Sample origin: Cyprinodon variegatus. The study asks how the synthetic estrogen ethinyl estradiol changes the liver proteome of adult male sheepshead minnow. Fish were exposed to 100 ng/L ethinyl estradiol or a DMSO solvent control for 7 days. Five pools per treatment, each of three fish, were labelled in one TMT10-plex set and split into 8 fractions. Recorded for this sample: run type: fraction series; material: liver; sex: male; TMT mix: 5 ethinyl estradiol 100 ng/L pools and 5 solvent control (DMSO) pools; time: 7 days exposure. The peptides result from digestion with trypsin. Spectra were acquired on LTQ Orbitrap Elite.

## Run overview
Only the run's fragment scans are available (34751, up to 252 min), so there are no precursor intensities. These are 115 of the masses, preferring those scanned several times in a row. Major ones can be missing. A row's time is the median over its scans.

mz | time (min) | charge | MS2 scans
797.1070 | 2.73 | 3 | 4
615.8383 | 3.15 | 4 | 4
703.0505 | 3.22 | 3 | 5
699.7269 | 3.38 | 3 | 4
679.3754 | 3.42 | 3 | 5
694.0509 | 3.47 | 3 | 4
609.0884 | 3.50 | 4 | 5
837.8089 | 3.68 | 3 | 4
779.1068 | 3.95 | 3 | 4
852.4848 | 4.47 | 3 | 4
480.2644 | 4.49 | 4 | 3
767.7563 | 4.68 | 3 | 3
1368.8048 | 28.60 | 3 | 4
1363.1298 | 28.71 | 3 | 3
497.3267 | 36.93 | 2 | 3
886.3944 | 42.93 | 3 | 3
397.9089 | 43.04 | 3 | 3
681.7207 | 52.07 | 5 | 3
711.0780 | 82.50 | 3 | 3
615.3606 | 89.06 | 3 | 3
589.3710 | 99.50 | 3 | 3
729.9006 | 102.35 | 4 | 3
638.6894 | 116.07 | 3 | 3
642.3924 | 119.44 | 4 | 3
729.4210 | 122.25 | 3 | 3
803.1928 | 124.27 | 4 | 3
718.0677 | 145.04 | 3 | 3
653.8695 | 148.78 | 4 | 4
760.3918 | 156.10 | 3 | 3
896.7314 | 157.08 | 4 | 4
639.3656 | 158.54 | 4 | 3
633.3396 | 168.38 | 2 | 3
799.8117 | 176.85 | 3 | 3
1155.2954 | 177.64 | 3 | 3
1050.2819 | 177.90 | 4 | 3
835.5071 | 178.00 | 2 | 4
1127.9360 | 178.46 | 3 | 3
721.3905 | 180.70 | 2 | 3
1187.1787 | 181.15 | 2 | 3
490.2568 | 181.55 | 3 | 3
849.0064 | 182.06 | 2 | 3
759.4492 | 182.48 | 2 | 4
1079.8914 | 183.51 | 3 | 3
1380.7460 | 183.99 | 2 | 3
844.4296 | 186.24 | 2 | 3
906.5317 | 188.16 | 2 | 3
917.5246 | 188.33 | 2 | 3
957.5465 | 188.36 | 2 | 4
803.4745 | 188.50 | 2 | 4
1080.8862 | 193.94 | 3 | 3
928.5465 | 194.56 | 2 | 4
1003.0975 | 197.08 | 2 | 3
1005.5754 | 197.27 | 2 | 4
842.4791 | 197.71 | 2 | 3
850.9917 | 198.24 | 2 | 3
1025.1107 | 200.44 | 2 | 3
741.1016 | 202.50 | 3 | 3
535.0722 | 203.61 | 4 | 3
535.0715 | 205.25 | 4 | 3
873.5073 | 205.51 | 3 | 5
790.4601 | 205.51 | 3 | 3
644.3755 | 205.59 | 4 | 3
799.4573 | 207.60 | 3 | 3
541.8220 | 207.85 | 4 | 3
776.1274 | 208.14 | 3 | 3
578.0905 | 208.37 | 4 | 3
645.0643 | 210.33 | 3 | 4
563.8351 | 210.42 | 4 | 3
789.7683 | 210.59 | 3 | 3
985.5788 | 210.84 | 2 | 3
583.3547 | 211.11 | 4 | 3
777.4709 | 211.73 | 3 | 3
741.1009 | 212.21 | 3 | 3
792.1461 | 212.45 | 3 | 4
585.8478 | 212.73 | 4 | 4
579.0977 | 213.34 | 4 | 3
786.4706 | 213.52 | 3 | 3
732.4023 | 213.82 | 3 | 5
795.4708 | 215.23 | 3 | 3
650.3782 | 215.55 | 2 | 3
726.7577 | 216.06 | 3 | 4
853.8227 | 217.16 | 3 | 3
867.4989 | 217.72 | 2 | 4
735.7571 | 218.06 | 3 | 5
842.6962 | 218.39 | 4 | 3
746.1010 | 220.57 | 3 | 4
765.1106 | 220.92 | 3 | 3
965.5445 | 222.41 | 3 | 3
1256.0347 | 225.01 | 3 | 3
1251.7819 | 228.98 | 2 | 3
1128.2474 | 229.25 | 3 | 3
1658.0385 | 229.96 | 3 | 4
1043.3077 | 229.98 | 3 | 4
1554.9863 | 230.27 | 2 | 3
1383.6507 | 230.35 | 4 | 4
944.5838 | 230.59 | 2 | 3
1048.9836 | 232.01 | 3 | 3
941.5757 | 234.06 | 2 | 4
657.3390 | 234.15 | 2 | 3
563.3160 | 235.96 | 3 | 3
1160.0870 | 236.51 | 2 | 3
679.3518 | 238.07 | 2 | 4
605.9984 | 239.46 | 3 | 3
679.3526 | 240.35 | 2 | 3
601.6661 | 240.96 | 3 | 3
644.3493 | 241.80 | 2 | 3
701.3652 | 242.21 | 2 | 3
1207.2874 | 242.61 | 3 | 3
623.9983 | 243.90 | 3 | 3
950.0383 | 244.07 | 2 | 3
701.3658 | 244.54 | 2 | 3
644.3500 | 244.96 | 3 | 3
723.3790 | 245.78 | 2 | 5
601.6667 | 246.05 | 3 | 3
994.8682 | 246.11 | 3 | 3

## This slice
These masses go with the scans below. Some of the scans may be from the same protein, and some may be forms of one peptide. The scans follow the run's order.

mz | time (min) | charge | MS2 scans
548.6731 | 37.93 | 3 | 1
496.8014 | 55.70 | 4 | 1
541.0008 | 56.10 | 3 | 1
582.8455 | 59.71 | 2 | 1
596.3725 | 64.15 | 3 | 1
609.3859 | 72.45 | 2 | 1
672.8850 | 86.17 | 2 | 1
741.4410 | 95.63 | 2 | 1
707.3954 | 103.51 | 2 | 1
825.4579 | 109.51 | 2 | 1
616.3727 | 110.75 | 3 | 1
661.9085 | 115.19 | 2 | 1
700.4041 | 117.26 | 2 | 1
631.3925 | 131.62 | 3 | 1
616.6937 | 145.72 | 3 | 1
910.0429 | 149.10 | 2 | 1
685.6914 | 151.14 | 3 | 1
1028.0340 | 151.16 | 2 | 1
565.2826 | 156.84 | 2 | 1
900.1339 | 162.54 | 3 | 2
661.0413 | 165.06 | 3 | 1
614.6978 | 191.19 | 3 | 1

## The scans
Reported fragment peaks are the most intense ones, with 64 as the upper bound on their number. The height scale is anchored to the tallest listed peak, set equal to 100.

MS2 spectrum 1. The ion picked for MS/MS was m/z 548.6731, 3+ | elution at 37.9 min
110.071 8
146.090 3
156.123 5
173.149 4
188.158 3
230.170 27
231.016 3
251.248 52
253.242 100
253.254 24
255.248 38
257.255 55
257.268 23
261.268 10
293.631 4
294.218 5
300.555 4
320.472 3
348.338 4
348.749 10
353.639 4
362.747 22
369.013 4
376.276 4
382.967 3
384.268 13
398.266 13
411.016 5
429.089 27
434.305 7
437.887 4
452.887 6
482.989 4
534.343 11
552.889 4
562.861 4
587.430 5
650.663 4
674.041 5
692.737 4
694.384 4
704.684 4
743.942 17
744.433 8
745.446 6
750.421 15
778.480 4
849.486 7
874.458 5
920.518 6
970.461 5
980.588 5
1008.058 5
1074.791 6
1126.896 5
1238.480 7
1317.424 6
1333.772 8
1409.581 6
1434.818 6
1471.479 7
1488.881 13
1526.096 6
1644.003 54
Peaks accounted for:
m/z 376.28: y1 +K[+229.1629]
m/z 534.34: y3 +GT
m/z 750.42: y5 +SE
m/z 849.49: y6 +V
m/z 920.52: y7 +A
m/z 587.43: b1 +[+229.1629]-K[+229.1629]
m/z 294.22: b1++
m/z 362.75: b2++ +H
m/z 398.27: b3++ +A
m/z 1644.00: precursor
m/z 110.07: imm H
m/z 230.17: intact tag
Match: [+229.1629]-K[+229.1629]HAVSEGTK[+229.1629]
Confidence: 0.80
Protein: Histone H2B (A0A3Q2CE71), if the peptide is right

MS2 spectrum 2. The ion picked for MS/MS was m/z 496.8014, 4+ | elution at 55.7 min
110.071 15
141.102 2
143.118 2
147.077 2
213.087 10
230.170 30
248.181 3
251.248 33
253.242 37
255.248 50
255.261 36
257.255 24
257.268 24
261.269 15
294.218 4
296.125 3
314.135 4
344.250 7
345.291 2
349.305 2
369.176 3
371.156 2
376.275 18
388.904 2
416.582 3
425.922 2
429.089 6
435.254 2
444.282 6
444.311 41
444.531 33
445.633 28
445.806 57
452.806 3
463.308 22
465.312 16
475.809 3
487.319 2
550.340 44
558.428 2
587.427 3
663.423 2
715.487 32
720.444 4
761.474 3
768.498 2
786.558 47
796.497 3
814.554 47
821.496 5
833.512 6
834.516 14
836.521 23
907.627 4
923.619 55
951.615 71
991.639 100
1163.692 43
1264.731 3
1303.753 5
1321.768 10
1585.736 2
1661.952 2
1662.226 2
Peaks accounted for:
m/z 376.28: y1 +K[+229.1629]
m/z 463.31: y2 +S
m/z 550.34: y3 +S
m/z 663.42: y4 +I
m/z 720.44: y5 +G
m/z 821.50: y6 +T
m/z 587.43: b1 +[+229.1629]-K[+229.1629]
m/z 294.22: b1++
m/z 715.49: b2 +Q
m/z 814.55: b3 +V
m/z 951.62: b4 +H
m/z 1163.69: b6 +PD
m/z 1264.73: b7 +T
m/z 1321.77: b8 +G
m/z 1303.75: b8-H2O
m/z 786.56: a3
m/z 923.62: a4
m/z 296.13: int PDT-H2O
m/z 314.14: int PDT
m/z 371.16: int PDTG
m/z 110.07: imm H
m/z 230.17: intact tag
Match: [+229.1629]-K[+229.1629]QVHPDTGISSK[+229.1629]
Confidence: 0.99
Protein: Histone H2B (A0A3Q2CE71)

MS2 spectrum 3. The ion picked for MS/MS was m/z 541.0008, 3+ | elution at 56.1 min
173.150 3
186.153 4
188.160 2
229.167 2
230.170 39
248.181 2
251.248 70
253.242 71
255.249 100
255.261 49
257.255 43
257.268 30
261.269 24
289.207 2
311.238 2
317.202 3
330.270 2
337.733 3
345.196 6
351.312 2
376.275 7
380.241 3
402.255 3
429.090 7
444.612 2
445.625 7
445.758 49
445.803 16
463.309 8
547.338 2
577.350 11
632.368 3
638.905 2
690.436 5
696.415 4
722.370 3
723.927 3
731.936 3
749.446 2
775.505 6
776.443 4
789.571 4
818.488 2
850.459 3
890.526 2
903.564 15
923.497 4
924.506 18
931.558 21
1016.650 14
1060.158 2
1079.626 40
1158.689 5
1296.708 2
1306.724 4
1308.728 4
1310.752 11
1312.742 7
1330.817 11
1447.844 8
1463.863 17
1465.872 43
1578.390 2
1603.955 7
Peaks accounted for:
m/z 376.28: y1 +K[+229.1629]
m/z 463.31: y2 +S
m/z 577.35: y3 +N
m/z 690.44: y4 +I
m/z 818.49: y5 +Q
m/z 638.91: y7++ +K[+229.1629]T
m/z 345.20: b1 +[+229.1629]-D
m/z 402.26: b3++ +K[+229.1629]T
m/z 931.56: b4 +Q
m/z 1158.69: b6 +IN
m/z 317.20: a1
m/z 775.51: a3
m/z 903.56: a4
m/z 230.17: intact tag
Match: [+229.1629]-DK[+229.1629]TQINSK[+229.1629]
Confidence: 0.90
Protein: Adenosylhomocysteinase like 1 (A0A3Q2CCV2)

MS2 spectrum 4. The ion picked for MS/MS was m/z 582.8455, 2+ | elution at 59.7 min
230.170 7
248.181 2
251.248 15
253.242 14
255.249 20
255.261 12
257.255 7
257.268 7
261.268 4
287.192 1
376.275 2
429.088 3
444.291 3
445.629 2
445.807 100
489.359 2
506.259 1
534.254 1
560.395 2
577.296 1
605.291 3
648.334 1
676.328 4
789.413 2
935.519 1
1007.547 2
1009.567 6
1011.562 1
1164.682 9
Peaks accounted for:
m/z 376.28: y1 +K[+229.1629]
m/z 489.36: y2 +L
m/z 560.40: y3 +A
m/z 287.19: b1 +[+229.1629]-G
m/z 534.25: b3 +C[+57.0215]S
m/z 605.29: b4 +A
m/z 676.33: b5 +A
m/z 789.41: b6 +L
m/z 506.26: a3
m/z 577.30: a4
m/z 648.33: a5
m/z 1164.68: precursor
m/z 230.17: intact tag
Match: [+229.1629]-GC[+57.0215]SAALK[+229.1629]
Confidence: 0.90
Protein: Adenosylhomocysteinase like 1 (A0A3Q2CCV2)

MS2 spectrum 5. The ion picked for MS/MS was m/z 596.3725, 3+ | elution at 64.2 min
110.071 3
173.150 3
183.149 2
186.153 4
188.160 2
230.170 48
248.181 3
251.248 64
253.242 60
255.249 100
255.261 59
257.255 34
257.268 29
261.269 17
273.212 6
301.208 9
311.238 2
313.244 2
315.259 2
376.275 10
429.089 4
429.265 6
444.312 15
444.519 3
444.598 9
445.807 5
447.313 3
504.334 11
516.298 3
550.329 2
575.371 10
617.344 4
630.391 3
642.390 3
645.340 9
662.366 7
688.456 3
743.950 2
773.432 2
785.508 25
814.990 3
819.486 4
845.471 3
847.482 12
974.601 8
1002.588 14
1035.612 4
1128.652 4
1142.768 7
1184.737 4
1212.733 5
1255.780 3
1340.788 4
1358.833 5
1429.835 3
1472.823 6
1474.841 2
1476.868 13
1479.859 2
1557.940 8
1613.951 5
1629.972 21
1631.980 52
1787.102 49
Peaks accounted for:
m/z 376.28: y1 +K[+229.1629]
m/z 447.31: y2 +A
m/z 504.33: y3 +G
m/z 575.37: y4 +A
m/z 688.46: y5 +L
m/z 785.51: y6 +P
m/z 1142.77: y7 +K[+229.1629]
m/z 1358.83: y9 +SE
m/z 743.95: y10++ +Q
m/z 301.21: b1 +[+229.1629]-A
m/z 429.27: b2 +Q
m/z 516.30: b3 +S
m/z 645.34: b4 +E
m/z 1002.59: b5 +K[+229.1629]
m/z 550.33: b6++ +P
m/z 1212.73: b7 +L
m/z 642.39: b8++ +A
m/z 1340.79: b9 +G
m/z 273.21: a1
m/z 617.34: a4
m/z 974.60: a5
m/z 1184.74: a7
m/z 1787.10: precursor
m/z 230.17: intact tag
Match: [+229.1629]-AQSEK[+229.1629]PLAGAK[+229.1629]
Confidence: 0.99
Protein: Adenosylhomocysteinase like 1 (A0A3Q2CCV2)

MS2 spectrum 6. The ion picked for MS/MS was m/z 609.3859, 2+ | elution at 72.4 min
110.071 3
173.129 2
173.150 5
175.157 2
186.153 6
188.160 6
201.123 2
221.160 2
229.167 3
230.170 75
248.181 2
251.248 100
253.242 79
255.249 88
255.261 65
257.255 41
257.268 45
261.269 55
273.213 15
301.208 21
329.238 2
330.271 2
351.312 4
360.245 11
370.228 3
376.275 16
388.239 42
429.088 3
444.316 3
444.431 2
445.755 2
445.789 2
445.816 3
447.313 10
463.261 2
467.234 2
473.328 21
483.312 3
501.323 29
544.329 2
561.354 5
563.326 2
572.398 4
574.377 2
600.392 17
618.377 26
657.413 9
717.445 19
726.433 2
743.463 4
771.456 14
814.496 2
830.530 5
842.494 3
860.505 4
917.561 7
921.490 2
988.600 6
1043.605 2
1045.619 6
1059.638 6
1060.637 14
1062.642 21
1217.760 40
Peaks accounted for:
m/z 376.28: y1 +K[+229.1629]
m/z 447.31: y2 +A
m/z 561.35: y3 +N
m/z 618.38: y4 +G
m/z 717.45: y5 +V
m/z 830.53: y6 +I
m/z 917.56: y7 +S
m/z 301.21: b1 +[+229.1629]-A
m/z 388.24: b2 +S
m/z 501.32: b3 +I
m/z 600.39: b4 +V
m/z 657.41: b5 +G
m/z 771.46: b6 +N
m/z 842.49: b7 +A
m/z 544.33: y3-NH3
m/z 370.23: b2-H2O
m/z 483.31: b3-H2O
m/z 273.21: a1
m/z 360.25: a2
m/z 473.33: a3
m/z 572.40: a4
m/z 743.46: a6
m/z 814.50: a7
m/z 1217.76: precursor
m/z 230.17: intact tag
Match: [+229.1629]-ASIVGNAK[+229.1629]
Confidence: 0.99
Protein: Hemoglobin subunit epsilon 1 (A0A3Q2GKV3) (or a close relative)

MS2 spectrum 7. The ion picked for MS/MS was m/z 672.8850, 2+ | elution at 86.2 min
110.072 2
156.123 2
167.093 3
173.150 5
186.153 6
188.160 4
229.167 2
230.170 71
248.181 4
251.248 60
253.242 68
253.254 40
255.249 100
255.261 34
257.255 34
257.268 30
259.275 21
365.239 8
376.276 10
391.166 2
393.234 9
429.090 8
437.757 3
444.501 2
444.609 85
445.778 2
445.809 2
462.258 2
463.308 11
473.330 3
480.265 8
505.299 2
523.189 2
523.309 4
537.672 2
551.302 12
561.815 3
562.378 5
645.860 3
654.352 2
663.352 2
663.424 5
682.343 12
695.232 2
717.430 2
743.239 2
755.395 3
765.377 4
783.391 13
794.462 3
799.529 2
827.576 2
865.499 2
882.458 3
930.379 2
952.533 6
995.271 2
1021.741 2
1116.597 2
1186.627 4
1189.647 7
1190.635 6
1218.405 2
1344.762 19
Peaks accounted for:
m/z 376.28: y1 +K[+229.1629]
m/z 463.31: y2 +S
m/z 562.38: y3 +V
m/z 663.42: y4 +T
m/z 794.46: y5 +M
m/z 865.50: y6 +A
m/z 952.53: y7 +S
m/z 393.23: b1 +[+229.1629]-Y
m/z 480.27: b2 +S
m/z 551.30: b3 +A
m/z 682.34: b4 +M
m/z 783.39: b5 +T
m/z 882.46: b6 +V
m/z 462.26: b2-H2O
m/z 765.38: b5-H2O
m/z 365.24: a1
m/z 523.31: a3
m/z 654.35: a4
m/z 755.40: a5
m/z 1344.76: precursor
m/z 230.17: intact tag
Match: [+229.1629]-YSAMTVSK[+229.1629]
Confidence: 0.90
Protein: Adenosylhomocysteinase like 1 (A0A3Q2CCV2)

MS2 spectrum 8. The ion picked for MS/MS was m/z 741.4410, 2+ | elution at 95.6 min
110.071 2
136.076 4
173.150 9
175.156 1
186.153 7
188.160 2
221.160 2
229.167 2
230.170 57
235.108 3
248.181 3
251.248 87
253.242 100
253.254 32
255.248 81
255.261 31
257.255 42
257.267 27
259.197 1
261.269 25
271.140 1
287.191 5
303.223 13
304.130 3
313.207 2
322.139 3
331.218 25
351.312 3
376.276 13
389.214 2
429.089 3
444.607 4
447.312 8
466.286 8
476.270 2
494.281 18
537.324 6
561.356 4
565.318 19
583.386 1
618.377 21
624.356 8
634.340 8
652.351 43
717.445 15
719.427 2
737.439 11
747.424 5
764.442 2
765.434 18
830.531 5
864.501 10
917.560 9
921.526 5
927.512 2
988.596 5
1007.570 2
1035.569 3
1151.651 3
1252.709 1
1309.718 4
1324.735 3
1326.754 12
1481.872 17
Compared with scan 6, this peptide measures about 264.11 Da heavier. Shared peaks include that scan's y1, y2, y3, y4, y5, y6 and y7. Moved by the same mass: that scan's b1 to 565.32 (b3 here), b2 to 652.35 (b4 here), b3 to 765.43 (b5 here), b4 to 864.50 (b6 here), b5 to 921.53 (b7 here).
Peaks accounted for:
m/z 376.28: y1 +K[+229.1629]
m/z 447.31: y2 +A
m/z 561.36: y3 +N
m/z 618.38: y4 +G
m/z 717.45: y5 +V
m/z 830.53: y6 +I
m/z 917.56: y7 +S
m/z 988.60: y8 +A
m/z 1151.65: y9 +Y
m/z 331.22: b1 +[+229.1629]-T
m/z 494.28: b2 +Y
m/z 565.32: b3 +A
m/z 652.35: b4 +S
m/z 765.43: b5 +I
m/z 864.50: b6 +V
m/z 921.53: b7 +G
m/z 1035.57: b8 +N
m/z 476.27: b2-H2O
m/z 634.34: b4-H2O
m/z 747.42: b5-H2O
m/z 303.22: a1
m/z 466.29: a2
m/z 537.32: a3
m/z 624.36: a4
m/z 737.44: a5
m/z 1007.57: a8
m/z 1481.87: precursor
m/z 271.14: int VGN
m/z 304.13: int YAS-H2O
m/z 322.14: int YAS
m/z 136.08: imm Y
m/z 230.17: intact tag
Match: [+229.1629]-TYASIVGNAK[+229.1629]
Confidence: 0.99
Protein: Hemoglobin subunit epsilon 1 (A0A3Q2GKV3) (or a close relative)

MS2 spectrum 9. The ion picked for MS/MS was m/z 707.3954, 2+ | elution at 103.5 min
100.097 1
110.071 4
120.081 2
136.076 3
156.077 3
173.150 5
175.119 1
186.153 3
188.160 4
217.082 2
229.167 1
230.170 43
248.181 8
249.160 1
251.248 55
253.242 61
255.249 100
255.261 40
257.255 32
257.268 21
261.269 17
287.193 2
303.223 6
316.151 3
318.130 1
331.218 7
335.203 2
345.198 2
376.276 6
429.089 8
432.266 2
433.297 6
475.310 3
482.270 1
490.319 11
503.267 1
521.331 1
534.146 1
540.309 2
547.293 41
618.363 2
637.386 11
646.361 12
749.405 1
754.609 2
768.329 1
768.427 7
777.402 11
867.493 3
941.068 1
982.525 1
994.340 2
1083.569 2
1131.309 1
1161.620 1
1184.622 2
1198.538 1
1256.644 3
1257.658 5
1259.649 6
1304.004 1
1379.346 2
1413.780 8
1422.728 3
Peaks accounted for:
m/z 376.28: y1 +K[+229.1629]
m/z 433.30: y2 +G
m/z 490.32: y3 +G
m/z 637.39: y4 +F
m/z 768.43: y5 +M
m/z 867.49: y6 +V
m/z 982.53: y7 +D
m/z 1083.57: y8 +T
m/z 331.22: b1 +[+229.1629]-T
m/z 432.27: b2 +T
m/z 547.29: b3 +D
m/z 646.36: b4 +V
m/z 777.40: b5 +M
m/z 303.22: a1
m/z 618.36: a4
m/z 749.41: a5
m/z 1413.78: precursor
m/z 316.15: int TDV
m/z 120.08: imm F
m/z 230.17: intact tag
Match: [+229.1629]-TTDVMFGGK[+229.1629]
Confidence: 0.99
Protein: Adenosylhomocysteinase like 1 (A0A3Q2CCV2)

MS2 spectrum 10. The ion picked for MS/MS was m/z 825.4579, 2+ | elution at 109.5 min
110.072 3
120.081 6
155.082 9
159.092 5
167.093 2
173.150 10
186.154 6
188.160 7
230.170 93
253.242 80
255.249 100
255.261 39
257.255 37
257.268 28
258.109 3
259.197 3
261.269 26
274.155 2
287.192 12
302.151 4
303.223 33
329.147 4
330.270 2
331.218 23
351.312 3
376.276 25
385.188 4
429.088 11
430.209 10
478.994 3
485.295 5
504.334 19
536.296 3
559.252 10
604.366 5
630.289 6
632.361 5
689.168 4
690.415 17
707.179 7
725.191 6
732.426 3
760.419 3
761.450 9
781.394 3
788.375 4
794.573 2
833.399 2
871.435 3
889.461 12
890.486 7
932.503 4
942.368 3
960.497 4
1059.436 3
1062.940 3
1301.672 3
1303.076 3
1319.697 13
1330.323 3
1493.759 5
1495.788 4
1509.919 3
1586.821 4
Peaks accounted for:
m/z 376.28: y1 +K[+229.1629]
m/z 504.33: y2 +Q
m/z 690.42: y3 +W
m/z 761.45: y4 +A
m/z 890.49: y5 +E
m/z 1319.70: y9
m/z 331.22: b1 +[+229.1629]-T
m/z 485.30: b3 +PG
m/z 632.36: b4 +F
m/z 760.42: b5 +Q
m/z 889.46: b6 +E
m/z 960.50: b7 +A
m/z 303.22: a1
m/z 604.37: a4
m/z 732.43: a5
m/z 932.50: a7
m/z 302.15: int PGF
m/z 329.15: int QEA
m/z 430.21: int PGFQ
m/z 559.25: int PGFQE
m/z 630.29: int PGFQEA
m/z 120.08: imm F
m/z 159.09: imm W
m/z 230.17: intact tag
Match: [+229.1629]-TPGFQEAWQK[+229.1629]
Confidence: 0.99
Protein: Hemoglobin subunit epsilon 1 (A0A3Q2GKV3) (or a close relative)

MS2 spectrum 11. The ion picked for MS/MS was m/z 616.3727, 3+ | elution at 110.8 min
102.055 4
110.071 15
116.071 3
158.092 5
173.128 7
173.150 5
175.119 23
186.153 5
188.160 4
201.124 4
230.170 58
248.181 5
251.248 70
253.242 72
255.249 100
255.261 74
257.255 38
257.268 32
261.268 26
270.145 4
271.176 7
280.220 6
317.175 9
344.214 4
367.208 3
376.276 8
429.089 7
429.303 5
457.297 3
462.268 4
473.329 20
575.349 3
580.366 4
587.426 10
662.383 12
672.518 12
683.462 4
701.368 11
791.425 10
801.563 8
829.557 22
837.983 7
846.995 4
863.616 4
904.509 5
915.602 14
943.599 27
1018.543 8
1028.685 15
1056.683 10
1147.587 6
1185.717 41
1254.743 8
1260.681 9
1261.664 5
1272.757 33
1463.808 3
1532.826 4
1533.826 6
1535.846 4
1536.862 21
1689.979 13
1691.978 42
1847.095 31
Peaks accounted for:
m/z 175.12: y1 +R
m/z 462.27: y4 +SSL
m/z 575.35: y5 +L
m/z 662.38: y6 +S
m/z 791.43: y7 +E
m/z 904.51: y8 +L
m/z 1018.54: y9 +N
m/z 1147.59: y10 +E
m/z 1260.68: y11 +I
m/z 587.43: b1 +[+229.1629]-K[+229.1629]
m/z 829.56: b3 +IE
m/z 943.60: b4 +N
m/z 1056.68: b5 +L
m/z 1185.72: b6 +E
m/z 1272.76: b7 +S
m/z 158.09: y1-NH3
m/z 271.18: y2-NH3
m/z 1254.74: b7-H2O
m/z 672.52: a2
m/z 801.56: a3
m/z 915.60: a4
m/z 1028.69: a5
m/z 1847.10: precursor
m/z 102.06: imm E
m/z 230.17: intact tag
Match: [+229.1629]-K[+229.1629]IENLESLSSLR
Confidence: 0.99
Protein: Protein phosphatase 1 regulatory subunit 7 (A0A3Q2CEA5)

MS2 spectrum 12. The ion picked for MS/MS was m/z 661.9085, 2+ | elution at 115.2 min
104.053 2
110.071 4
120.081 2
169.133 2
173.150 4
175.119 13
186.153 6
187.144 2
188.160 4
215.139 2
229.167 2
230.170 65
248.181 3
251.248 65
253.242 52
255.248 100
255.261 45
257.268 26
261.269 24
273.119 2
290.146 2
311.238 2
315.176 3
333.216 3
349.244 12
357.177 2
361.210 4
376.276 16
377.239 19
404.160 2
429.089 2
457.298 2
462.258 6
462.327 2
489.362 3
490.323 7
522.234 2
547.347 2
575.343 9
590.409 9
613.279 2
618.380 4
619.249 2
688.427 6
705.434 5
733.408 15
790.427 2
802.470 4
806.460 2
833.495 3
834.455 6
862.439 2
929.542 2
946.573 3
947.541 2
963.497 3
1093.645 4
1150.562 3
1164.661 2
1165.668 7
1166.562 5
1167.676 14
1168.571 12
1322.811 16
Peaks accounted for:
m/z 376.28: y1 +K[+229.1629]
m/z 489.36: y2 +I
m/z 590.41: y3 +T
m/z 705.43: y4 +D
m/z 833.50: y5 +Q
m/z 946.57: y6 +L
m/z 377.24: b1 +[+229.1629]-F
m/z 490.32: b2 +L
m/z 618.38: b3 +Q
m/z 733.41: b4 +D
m/z 834.46: b5 +T
m/z 947.54: b6 +I
m/z 349.24: a1
m/z 462.33: a2
m/z 806.46: a5
m/z 1322.81: precursor
m/z 120.08: imm F
m/z 230.17: intact tag
Match: [+229.1629]-FLQDTIK[+229.1629]
Confidence: 0.99
Protein: FAD synthase (A0A3Q2DK69)
Likely interfering peptide: [+229.1629]-MTLLNTMDR (2+), giving y1 175.12, y2 290.15, b2 462.26, y4 522.23, b3 575.34, b4 688.43, b5 802.47, y7 862.44, y8 963.50

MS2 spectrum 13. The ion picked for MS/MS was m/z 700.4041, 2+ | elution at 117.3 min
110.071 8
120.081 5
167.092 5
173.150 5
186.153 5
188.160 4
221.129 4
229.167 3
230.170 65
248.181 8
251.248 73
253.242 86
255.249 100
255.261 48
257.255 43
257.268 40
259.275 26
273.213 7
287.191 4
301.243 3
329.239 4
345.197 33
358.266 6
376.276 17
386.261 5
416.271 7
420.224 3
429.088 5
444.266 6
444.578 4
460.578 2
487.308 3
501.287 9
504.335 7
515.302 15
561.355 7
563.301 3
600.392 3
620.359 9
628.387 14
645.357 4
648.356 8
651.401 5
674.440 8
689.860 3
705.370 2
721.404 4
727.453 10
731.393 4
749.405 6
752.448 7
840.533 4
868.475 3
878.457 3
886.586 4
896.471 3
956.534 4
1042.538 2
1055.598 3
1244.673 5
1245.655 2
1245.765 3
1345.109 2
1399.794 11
Peaks accounted for:
m/z 376.28: y1 +K[+229.1629]
m/z 504.34: y2 +Q
m/z 651.40: y3 +F
m/z 752.45: y4 +T
m/z 956.53: y6 +GF
m/z 1055.60: y7 +V
m/z 345.20: b1 +[+229.1629]-D
m/z 444.27: b2 +V
m/z 501.29: b3 +G
m/z 648.36: b4 +F
m/z 749.41: b5 +T
m/z 896.47: b6 +F
m/z 358.27: y1-H2O
m/z 487.31: y2-NH3
m/z 731.39: b5-H2O
m/z 878.46: b6-H2O
m/z 416.27: a2
m/z 620.36: a4
m/z 721.40: a5
m/z 868.48: a6
m/z 1399.79: precursor
m/z 120.08: imm F
m/z 230.17: intact tag
Match: [+229.1629]-DVGFTFQK[+229.1629]
Confidence: 0.99
Protein: Transcobalamin II (A0A3Q2E080)
Likely interfering peptide: [+229.1629]-GVELVLGQK[+229.1629] (2+), giving b2 386.26, b3 515.30, y3 561.36, b4 628.39, y4 674.44, b5 727.45, b6 840.53, y6 886.59

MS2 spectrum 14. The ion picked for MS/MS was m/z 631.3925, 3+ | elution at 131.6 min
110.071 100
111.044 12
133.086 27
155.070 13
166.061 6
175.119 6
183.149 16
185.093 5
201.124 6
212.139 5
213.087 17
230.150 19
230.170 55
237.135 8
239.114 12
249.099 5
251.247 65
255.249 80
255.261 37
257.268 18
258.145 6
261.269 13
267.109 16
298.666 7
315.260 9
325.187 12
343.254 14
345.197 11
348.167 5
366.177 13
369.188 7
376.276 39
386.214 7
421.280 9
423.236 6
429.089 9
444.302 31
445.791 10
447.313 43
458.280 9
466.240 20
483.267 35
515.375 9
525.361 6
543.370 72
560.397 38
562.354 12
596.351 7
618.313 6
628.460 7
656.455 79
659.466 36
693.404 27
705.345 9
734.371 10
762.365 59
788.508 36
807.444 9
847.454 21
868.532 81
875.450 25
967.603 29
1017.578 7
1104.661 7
Peaks accounted for:
m/z 376.28: y1 +K[+229.1629]
m/z 447.31: y2 +A
m/z 560.40: y3 +I
m/z 659.47: y4 +V
m/z 788.51: y5 +E
m/z 343.25: b1 +[+229.1629]-I
m/z 444.30: b2 +T
m/z 543.37: b3 +V
m/z 656.46: b4 +I
m/z 868.53: b6 +PD
m/z 967.60: b7 +V
m/z 1104.66: b8 +H
m/z 525.36: b3-H2O
m/z 315.26: a1
m/z 515.38: a3
m/z 628.46: a4
m/z 185.09: int PD-CO
m/z 201.12: int TV
m/z 213.09: int PD
m/z 237.14: int VH
m/z 239.11: int HE-CO
m/z 249.10: int HE-H2O
m/z 267.11: int HE
m/z 348.17: int VHE-H2O
m/z 366.18: int VHE
m/z 110.07: imm H
m/z 230.17: intact tag
Match: [+229.1629]-ITVIPDVHEVIAK[+229.1629]
Confidence: 0.99
Protein: FAD synthase (A0A3Q2DK69)

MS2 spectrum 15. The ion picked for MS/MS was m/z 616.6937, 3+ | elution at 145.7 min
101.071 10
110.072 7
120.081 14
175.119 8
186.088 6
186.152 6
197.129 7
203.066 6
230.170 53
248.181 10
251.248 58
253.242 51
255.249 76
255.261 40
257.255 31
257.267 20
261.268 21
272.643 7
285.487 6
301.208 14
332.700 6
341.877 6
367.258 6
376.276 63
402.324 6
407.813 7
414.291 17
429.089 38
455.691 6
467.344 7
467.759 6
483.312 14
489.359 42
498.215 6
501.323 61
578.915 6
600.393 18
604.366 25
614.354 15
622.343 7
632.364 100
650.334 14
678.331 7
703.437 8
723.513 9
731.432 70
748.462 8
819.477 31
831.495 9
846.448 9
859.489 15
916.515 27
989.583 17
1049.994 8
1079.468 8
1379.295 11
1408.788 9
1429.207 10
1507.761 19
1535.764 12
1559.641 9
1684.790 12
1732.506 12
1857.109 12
Peaks accounted for:
m/z 376.28: y1 +K[+229.1629]
m/z 489.36: y2 +L
m/z 819.48: y5 +SDQ
m/z 989.58: y7 +GL
m/z 301.21: b1 +[+229.1629]-A
m/z 414.29: b2 +L
m/z 501.32: b3 +S
m/z 632.36: b4 +M
m/z 731.43: b5 +V
m/z 859.49: b6 +Q
m/z 916.52: b7 +G
m/z 600.39: y3-NH3
m/z 483.31: b3-H2O
m/z 614.35: b4-H2O
m/z 604.37: a4
m/z 703.44: a5
m/z 831.50: a6
m/z 186.09: int QG
m/z 203.07: int SD
m/z 101.07: imm Q
m/z 230.17: intact tag
Match: [+229.1629]-ALSMVQGLSDQLK[+229.1629]
Confidence: 0.99
Protein: Perilipin (A0A3Q2DS47)

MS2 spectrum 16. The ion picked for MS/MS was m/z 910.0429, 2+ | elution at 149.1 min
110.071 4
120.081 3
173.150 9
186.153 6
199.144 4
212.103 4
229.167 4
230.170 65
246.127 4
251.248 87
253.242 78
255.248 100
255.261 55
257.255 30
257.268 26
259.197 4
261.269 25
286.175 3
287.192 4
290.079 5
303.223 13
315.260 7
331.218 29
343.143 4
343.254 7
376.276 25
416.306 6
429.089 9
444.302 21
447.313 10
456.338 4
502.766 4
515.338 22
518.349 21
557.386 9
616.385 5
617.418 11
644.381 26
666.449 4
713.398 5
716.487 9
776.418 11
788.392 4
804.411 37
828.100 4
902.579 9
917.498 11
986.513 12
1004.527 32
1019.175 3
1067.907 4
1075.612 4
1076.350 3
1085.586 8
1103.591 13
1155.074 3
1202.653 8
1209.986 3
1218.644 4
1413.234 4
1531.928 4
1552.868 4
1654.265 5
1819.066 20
Peaks accounted for:
m/z 376.28: y1 +K[+229.1629]
m/z 447.31: y2 +A
m/z 518.35: y3 +A
m/z 617.42: y4 +V
m/z 716.49: y5 +V
m/z 902.58: y7 +SV
m/z 331.22: b1 +[+229.1629]-T
m/z 444.30: b2 +L
m/z 515.34: b3 +A
m/z 644.38: b4 +E
m/z 804.41: b5 +C[+57.0215]
m/z 917.50: b6 +I
m/z 1004.53: b7 +S
m/z 1103.59: b8 +V
m/z 986.51: b7-H2O
m/z 1085.59: b8-H2O
m/z 303.22: a1
m/z 416.31: a2
m/z 616.39: a4
m/z 776.42: a5
m/z 1819.07: precursor
m/z 286.18: int SVV
m/z 230.17: intact tag
Match: [+229.1629]-TLAEC[+57.0215]ISVVVAAK[+229.1629]
Confidence: 0.99
Protein: Hemoglobin subunit epsilon 1 (A0A3Q2GKV3) (or a close relative)

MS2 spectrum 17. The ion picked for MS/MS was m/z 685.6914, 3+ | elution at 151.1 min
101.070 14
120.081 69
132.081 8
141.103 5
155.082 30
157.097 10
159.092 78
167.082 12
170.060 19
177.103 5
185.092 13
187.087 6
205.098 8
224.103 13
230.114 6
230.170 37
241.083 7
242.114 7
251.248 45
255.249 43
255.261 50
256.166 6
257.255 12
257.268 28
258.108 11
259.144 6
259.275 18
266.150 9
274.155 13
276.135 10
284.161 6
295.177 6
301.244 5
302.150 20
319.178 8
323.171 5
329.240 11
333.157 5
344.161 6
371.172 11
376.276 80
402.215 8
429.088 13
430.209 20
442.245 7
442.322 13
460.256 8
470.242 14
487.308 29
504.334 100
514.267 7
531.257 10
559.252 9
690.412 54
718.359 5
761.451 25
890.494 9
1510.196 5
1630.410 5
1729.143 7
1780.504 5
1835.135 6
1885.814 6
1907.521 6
Compared with scan 10, this peptide measures about 405.15 Da heavier. The peaks in common include that scan's y1, y2, y3, y4 and y5.
Peaks accounted for:
m/z 376.28: y1 +K[+229.1629]
m/z 504.33: y2 +Q
m/z 690.41: y3 +W
m/z 761.45: y4 +A
m/z 890.49: y5 +E
m/z 205.10: b2 +FG
m/z 302.15: b3 +P
m/z 487.31: y2-NH3
m/z 187.09: b2-H2O
m/z 371.17: b4-H2O
m/z 470.24: b5-H2O
m/z 718.36: b7-H2O
m/z 177.10: a2
m/z 274.16: a3
m/z 155.08: int GP
m/z 157.10: int PS-CO
m/z 167.08: int PS-H2O
m/z 185.09: int PS
m/z 224.10: int GPS-H2O
m/z 230.11: int QE-CO
m/z 242.11: int GPS
m/z 258.11: int QE
m/z 266.15: int PSV-H2O
m/z 276.14: int FQ
m/z 284.16: int PSV
m/z 333.16: int GFQ
m/z 430.21: int PGFQ
m/z 559.25: int PGFQE
m/z 101.07: imm Q
m/z 120.08: imm F
m/z 159.09: imm W
m/z 230.17: intact tag
Match: FGPSVFTPGFQEAWQK[+229.1629]
Confidence: 0.90
Protein: Hemoglobin subunit epsilon 1 (A0A3Q2GKV3) (or a close relative)

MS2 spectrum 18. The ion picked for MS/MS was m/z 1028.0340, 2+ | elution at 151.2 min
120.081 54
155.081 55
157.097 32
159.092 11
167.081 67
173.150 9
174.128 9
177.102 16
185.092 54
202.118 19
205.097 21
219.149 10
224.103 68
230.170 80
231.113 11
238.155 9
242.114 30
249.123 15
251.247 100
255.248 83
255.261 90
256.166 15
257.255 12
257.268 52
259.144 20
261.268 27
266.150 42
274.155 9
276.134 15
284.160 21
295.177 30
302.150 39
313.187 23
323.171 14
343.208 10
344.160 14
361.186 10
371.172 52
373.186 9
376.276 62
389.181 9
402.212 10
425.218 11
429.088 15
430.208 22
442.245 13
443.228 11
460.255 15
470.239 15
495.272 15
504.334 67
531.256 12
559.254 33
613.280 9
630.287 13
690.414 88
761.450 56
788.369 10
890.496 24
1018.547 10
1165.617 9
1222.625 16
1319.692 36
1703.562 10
Same neutral mass as scan 17, in a different charge state and at about the same time. The peaks in common include scan 17's b2, b3, y1, y2, y3, y4 and y5.
Peaks accounted for:
m/z 376.28: y1 +K[+229.1629]
m/z 504.33: y2 +Q
m/z 690.41: y3 +W
m/z 761.45: y4 +A
m/z 890.50: y5 +E
m/z 1018.55: y6 +Q
m/z 1165.62: y7 +F
m/z 1319.69: y9 +PG
m/z 205.10: b2 +FG
m/z 302.15: b3 +P
m/z 389.18: b4 +S
m/z 371.17: b4-H2O
m/z 470.24: b5-H2O
m/z 177.10: a2
m/z 274.16: a3
m/z 361.19: a4
m/z 224.10: int GPS-H2O
m/z 242.11: int GPS
m/z 266.15: int PSV-H2O
m/z 284.16: int PSV
m/z 430.21: int PGFQ
m/z 559.25: int PGFQE
m/z 630.29: int PGFQEA
m/z 120.08: imm F
m/z 159.09: imm W
m/z 230.17: intact tag
Match: FGPSVFTPGFQEAWQK[+229.1629]
Confidence: 0.99
Protein: Hemoglobin subunit epsilon 1 (A0A3Q2GKV3) (or a close relative)

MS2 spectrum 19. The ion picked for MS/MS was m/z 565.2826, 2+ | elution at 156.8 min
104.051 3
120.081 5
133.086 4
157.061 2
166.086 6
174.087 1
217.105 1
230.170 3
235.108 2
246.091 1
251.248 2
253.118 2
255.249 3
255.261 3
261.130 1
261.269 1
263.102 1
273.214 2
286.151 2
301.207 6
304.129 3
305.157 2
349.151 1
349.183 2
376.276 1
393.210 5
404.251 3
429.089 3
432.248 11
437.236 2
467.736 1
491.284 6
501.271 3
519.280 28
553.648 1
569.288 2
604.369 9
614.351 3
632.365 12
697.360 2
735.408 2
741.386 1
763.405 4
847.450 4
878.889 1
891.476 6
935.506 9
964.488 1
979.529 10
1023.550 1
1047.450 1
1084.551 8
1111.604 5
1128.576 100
Peaks accounted for:
m/z 166.09: y1 +F
m/z 253.12: y2 +S
m/z 301.21: b1 +[+229.1629]-A
m/z 432.25: b2 +M
m/z 519.28: b3 +S
m/z 632.37: b4 +I
m/z 763.41: b5 +M
m/z 964.49: b7 +NS
m/z 235.11: y2-H2O
m/z 349.15: y3-H2O
m/z 501.27: b3-H2O
m/z 614.35: b4-H2O
m/z 273.21: a1
m/z 404.25: a2
m/z 491.28: a3
m/z 604.37: a4
m/z 735.41: a5
m/z 104.05: imm M
m/z 120.08: imm F
m/z 230.17: intact tag
Match: [+229.1629]-AMSIMNSF
Confidence: 0.99
Protein: Histone H2B (A0A3Q2CE71)

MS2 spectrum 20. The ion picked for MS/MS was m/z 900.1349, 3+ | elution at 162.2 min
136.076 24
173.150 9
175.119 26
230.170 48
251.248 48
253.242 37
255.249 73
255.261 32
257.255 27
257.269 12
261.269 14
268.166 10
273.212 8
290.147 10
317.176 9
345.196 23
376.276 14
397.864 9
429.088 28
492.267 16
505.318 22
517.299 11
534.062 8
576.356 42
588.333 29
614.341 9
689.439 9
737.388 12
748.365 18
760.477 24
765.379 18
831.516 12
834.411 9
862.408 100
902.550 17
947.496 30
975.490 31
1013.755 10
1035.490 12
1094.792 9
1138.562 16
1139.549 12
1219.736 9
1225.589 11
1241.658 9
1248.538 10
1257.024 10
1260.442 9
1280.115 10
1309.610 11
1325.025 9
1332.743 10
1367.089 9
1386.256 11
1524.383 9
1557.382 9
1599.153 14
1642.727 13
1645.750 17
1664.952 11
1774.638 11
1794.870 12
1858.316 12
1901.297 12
Peaks accounted for:
m/z 376.28: y1 +K[+229.1629]
m/z 505.32: y2 +E
m/z 576.36: y3 +A
m/z 689.44: y4 +L
m/z 760.48: y5 +A
m/z 831.52: y6 +A
m/z 902.55: y7 +A
m/z 517.30: b2 +[+229.1629]-WT
m/z 588.33: b3 +A
m/z 748.37: b4 +C[+57.0215]
m/z 862.41: b5 +N
m/z 975.49: b6 +I
m/z 1138.56: b7 +Y
m/z 1225.59: b8 +S
m/z 614.34: y10-NH3++
m/z 1309.61: b9-NH3
m/z 834.41: a5
m/z 947.50: a6
m/z 136.08: imm Y
m/z 230.17: intact tag
Match: [+229.1629]-WTAC[+57.0215]NIYSTQNEVAAALAEK[+229.1629]
Confidence: 0.99
Protein: Adenosylhomocysteinase like 1 (A0A3Q2CCV2)

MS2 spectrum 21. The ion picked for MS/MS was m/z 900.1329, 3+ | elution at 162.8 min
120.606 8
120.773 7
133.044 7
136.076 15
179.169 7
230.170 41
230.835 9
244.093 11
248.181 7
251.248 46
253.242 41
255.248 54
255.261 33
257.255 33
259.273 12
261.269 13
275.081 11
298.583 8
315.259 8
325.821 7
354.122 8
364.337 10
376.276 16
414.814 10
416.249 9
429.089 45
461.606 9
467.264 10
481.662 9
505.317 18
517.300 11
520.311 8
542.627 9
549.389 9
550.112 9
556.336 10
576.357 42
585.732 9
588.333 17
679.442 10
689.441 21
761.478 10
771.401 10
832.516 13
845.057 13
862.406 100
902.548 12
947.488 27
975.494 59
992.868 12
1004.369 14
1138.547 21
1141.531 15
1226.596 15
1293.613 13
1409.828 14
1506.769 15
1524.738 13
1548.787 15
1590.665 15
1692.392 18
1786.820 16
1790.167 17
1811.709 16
The same precursor as scan 20. Recurring here: that scan's b5, b6, b7, y1, y2, y3, y4 and y7.
Peaks accounted for:
m/z 376.28: y1 +K[+229.1629]
m/z 505.32: y2 +E
m/z 576.36: y3 +A
m/z 689.44: y4 +L
m/z 902.55: y7 +AAA
m/z 416.25: b1 +[+229.1629]-W
m/z 517.30: b2 +T
m/z 588.33: b3 +A
m/z 862.41: b5 +C[+57.0215]N
m/z 975.49: b6 +I
m/z 1138.55: b7 +Y
m/z 133.04: imm C(cam)
m/z 136.08: imm Y
m/z 230.17: intact tag
Match: [+229.1629]-WTAC[+57.0215]NIYSTQNEVAAALAEK[+229.1629]
Confidence: 0.99
Protein: Adenosylhomocysteinase like 1 (A0A3Q2CCV2)

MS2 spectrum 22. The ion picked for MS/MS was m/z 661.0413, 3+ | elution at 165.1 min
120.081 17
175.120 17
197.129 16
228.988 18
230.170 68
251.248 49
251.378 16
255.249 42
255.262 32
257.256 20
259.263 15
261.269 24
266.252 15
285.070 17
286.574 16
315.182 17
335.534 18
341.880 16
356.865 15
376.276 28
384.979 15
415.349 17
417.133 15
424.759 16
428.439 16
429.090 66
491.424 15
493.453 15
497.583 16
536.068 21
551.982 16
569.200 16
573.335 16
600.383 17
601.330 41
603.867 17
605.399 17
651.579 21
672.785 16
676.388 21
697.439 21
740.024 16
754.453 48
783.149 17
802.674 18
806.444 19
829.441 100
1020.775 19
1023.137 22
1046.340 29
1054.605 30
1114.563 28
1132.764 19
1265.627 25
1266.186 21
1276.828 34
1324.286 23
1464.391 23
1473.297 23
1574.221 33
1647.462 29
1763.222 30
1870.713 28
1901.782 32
Peaks accounted for:
m/z 175.12: y1 +R
m/z 600.38: y5
m/z 697.44: y6 +P
m/z 754.45: y7 +G
m/z 601.33: b3 +[+229.1629]-WGQ
m/z 829.44: b5 +ID
m/z 1114.56: b8 +VGE
m/z 573.34: a3
m/z 230.17: intact tag
Match: [+229.1629]-WGQIDVGEIGPQALIR
Confidence: 0.90
Protein: Hemoglobin subunit epsilon 1 (A0A3Q2GKV3) (or a close relative)

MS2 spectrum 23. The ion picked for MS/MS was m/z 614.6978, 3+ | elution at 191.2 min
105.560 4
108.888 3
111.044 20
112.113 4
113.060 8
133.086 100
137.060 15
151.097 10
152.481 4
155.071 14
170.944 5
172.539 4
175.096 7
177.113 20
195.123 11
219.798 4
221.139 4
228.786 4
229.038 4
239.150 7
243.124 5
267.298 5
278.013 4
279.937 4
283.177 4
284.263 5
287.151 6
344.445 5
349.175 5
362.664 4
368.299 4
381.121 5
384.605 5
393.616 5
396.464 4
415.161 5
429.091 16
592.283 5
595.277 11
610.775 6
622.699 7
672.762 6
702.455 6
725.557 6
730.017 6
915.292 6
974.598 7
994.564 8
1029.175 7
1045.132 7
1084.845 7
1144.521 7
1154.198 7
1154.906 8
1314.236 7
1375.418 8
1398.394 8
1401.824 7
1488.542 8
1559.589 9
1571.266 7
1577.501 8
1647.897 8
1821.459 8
Peaks accounted for: none made
Match: unknown

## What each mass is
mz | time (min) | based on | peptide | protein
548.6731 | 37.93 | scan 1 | [+229.1629]-K[+229.1629]HAVSEGTK[+229.1629] (uncertain) | Histone H2B (A0A3Q2CE71), if the peptide is right
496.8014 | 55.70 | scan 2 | [+229.1629]-K[+229.1629]QVHPDTGISSK[+229.1629] | Histone H2B (A0A3Q2CE71)
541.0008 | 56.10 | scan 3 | [+229.1629]-DK[+229.1629]TQINSK[+229.1629] | Adenosylhomocysteinase like 1 (A0A3Q2CCV2)
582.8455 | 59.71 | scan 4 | [+229.1629]-GC[+57.0215]SAALK[+229.1629] | Adenosylhomocysteinase like 1 (A0A3Q2CCV2)
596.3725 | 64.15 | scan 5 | [+229.1629]-AQSEK[+229.1629]PLAGAK[+229.1629] | Adenosylhomocysteinase like 1 (A0A3Q2CCV2)
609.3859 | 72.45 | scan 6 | [+229.1629]-ASIVGNAK[+229.1629] | Hemoglobin subunit epsilon 1 (A0A3Q2GKV3) (or a close relative)
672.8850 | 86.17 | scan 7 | [+229.1629]-YSAMTVSK[+229.1629] | Adenosylhomocysteinase like 1 (A0A3Q2CCV2)
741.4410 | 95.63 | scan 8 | [+229.1629]-TYASIVGNAK[+229.1629] | Hemoglobin subunit epsilon 1 (A0A3Q2GKV3) (or a close relative)
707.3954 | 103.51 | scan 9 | [+229.1629]-TTDVMFGGK[+229.1629] | Adenosylhomocysteinase like 1 (A0A3Q2CCV2)
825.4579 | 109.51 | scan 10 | [+229.1629]-TPGFQEAWQK[+229.1629] | Hemoglobin subunit epsilon 1 (A0A3Q2GKV3) (or a close relative)
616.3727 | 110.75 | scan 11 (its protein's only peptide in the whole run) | [+229.1629]-K[+229.1629]IENLESLSSLR | Protein phosphatase 1 regulatory subunit 7 (A0A3Q2CEA5) (rests on one peptide)
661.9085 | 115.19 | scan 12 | [+229.1629]-FLQDTIK[+229.1629] | FAD synthase (A0A3Q2DK69)
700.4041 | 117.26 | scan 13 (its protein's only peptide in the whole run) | [+229.1629]-DVGFTFQK[+229.1629] | Transcobalamin II (A0A3Q2E080) (rests on one peptide)
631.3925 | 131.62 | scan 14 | [+229.1629]-ITVIPDVHEVIAK[+229.1629] | FAD synthase (A0A3Q2DK69)
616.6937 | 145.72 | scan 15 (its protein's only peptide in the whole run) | [+229.1629]-ALSMVQGLSDQLK[+229.1629] | Perilipin (A0A3Q2DS47) (rests on one peptide)
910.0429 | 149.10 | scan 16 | [+229.1629]-TLAEC[+57.0215]ISVVVAAK[+229.1629] | Hemoglobin subunit epsilon 1 (A0A3Q2GKV3) (or a close relative)
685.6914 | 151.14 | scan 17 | FGPSVFTPGFQEAWQK[+229.1629] | Hemoglobin subunit epsilon 1 (A0A3Q2GKV3) (or a close relative)
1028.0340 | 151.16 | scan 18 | FGPSVFTPGFQEAWQK[+229.1629] | Hemoglobin subunit epsilon 1 (A0A3Q2GKV3) (or a close relative)
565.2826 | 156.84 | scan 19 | [+229.1629]-AMSIMNSF | Histone H2B (A0A3Q2CE71)
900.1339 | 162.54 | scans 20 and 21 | [+229.1629]-WTAC[+57.0215]NIYSTQNEVAAALAEK[+229.1629] | Adenosylhomocysteinase like 1 (A0A3Q2CCV2)
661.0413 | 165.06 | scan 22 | [+229.1629]-WGQIDVGEIGPQALIR | Hemoglobin subunit epsilon 1 (A0A3Q2GKV3) (or a close relative)
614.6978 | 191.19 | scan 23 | no label | -

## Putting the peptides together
- Scans 2 and 19: 2 peptides of Histone H2B (A0A3Q2CE71). These scans cover residues 60-79 of its 139 residues. Scan 1 may belong here too.
- Scans 3, 4, 5, 7, 9, 20 and 21: 6 peptides of Adenosylhomocysteinase like 1 (A0A3Q2CCV2). These scans cover residues 29-36, 113-120, 157-167, 194-213, 324-332 and 345-351 of its 550 residues.
- Scans 6, 8, 10, 16, 17, 18 and 22: 6 peptides of Hemoglobin subunit epsilon 1 (A0A3Q2GKV3). These scans cover residues 16-31, 51-60 and 106-134 of its 148 residues.
- Scans 12 and 14: 2 peptides of FAD synthase (A0A3Q2DK69). These scans cover residues 116-128 and 420-426 of its 559 residues.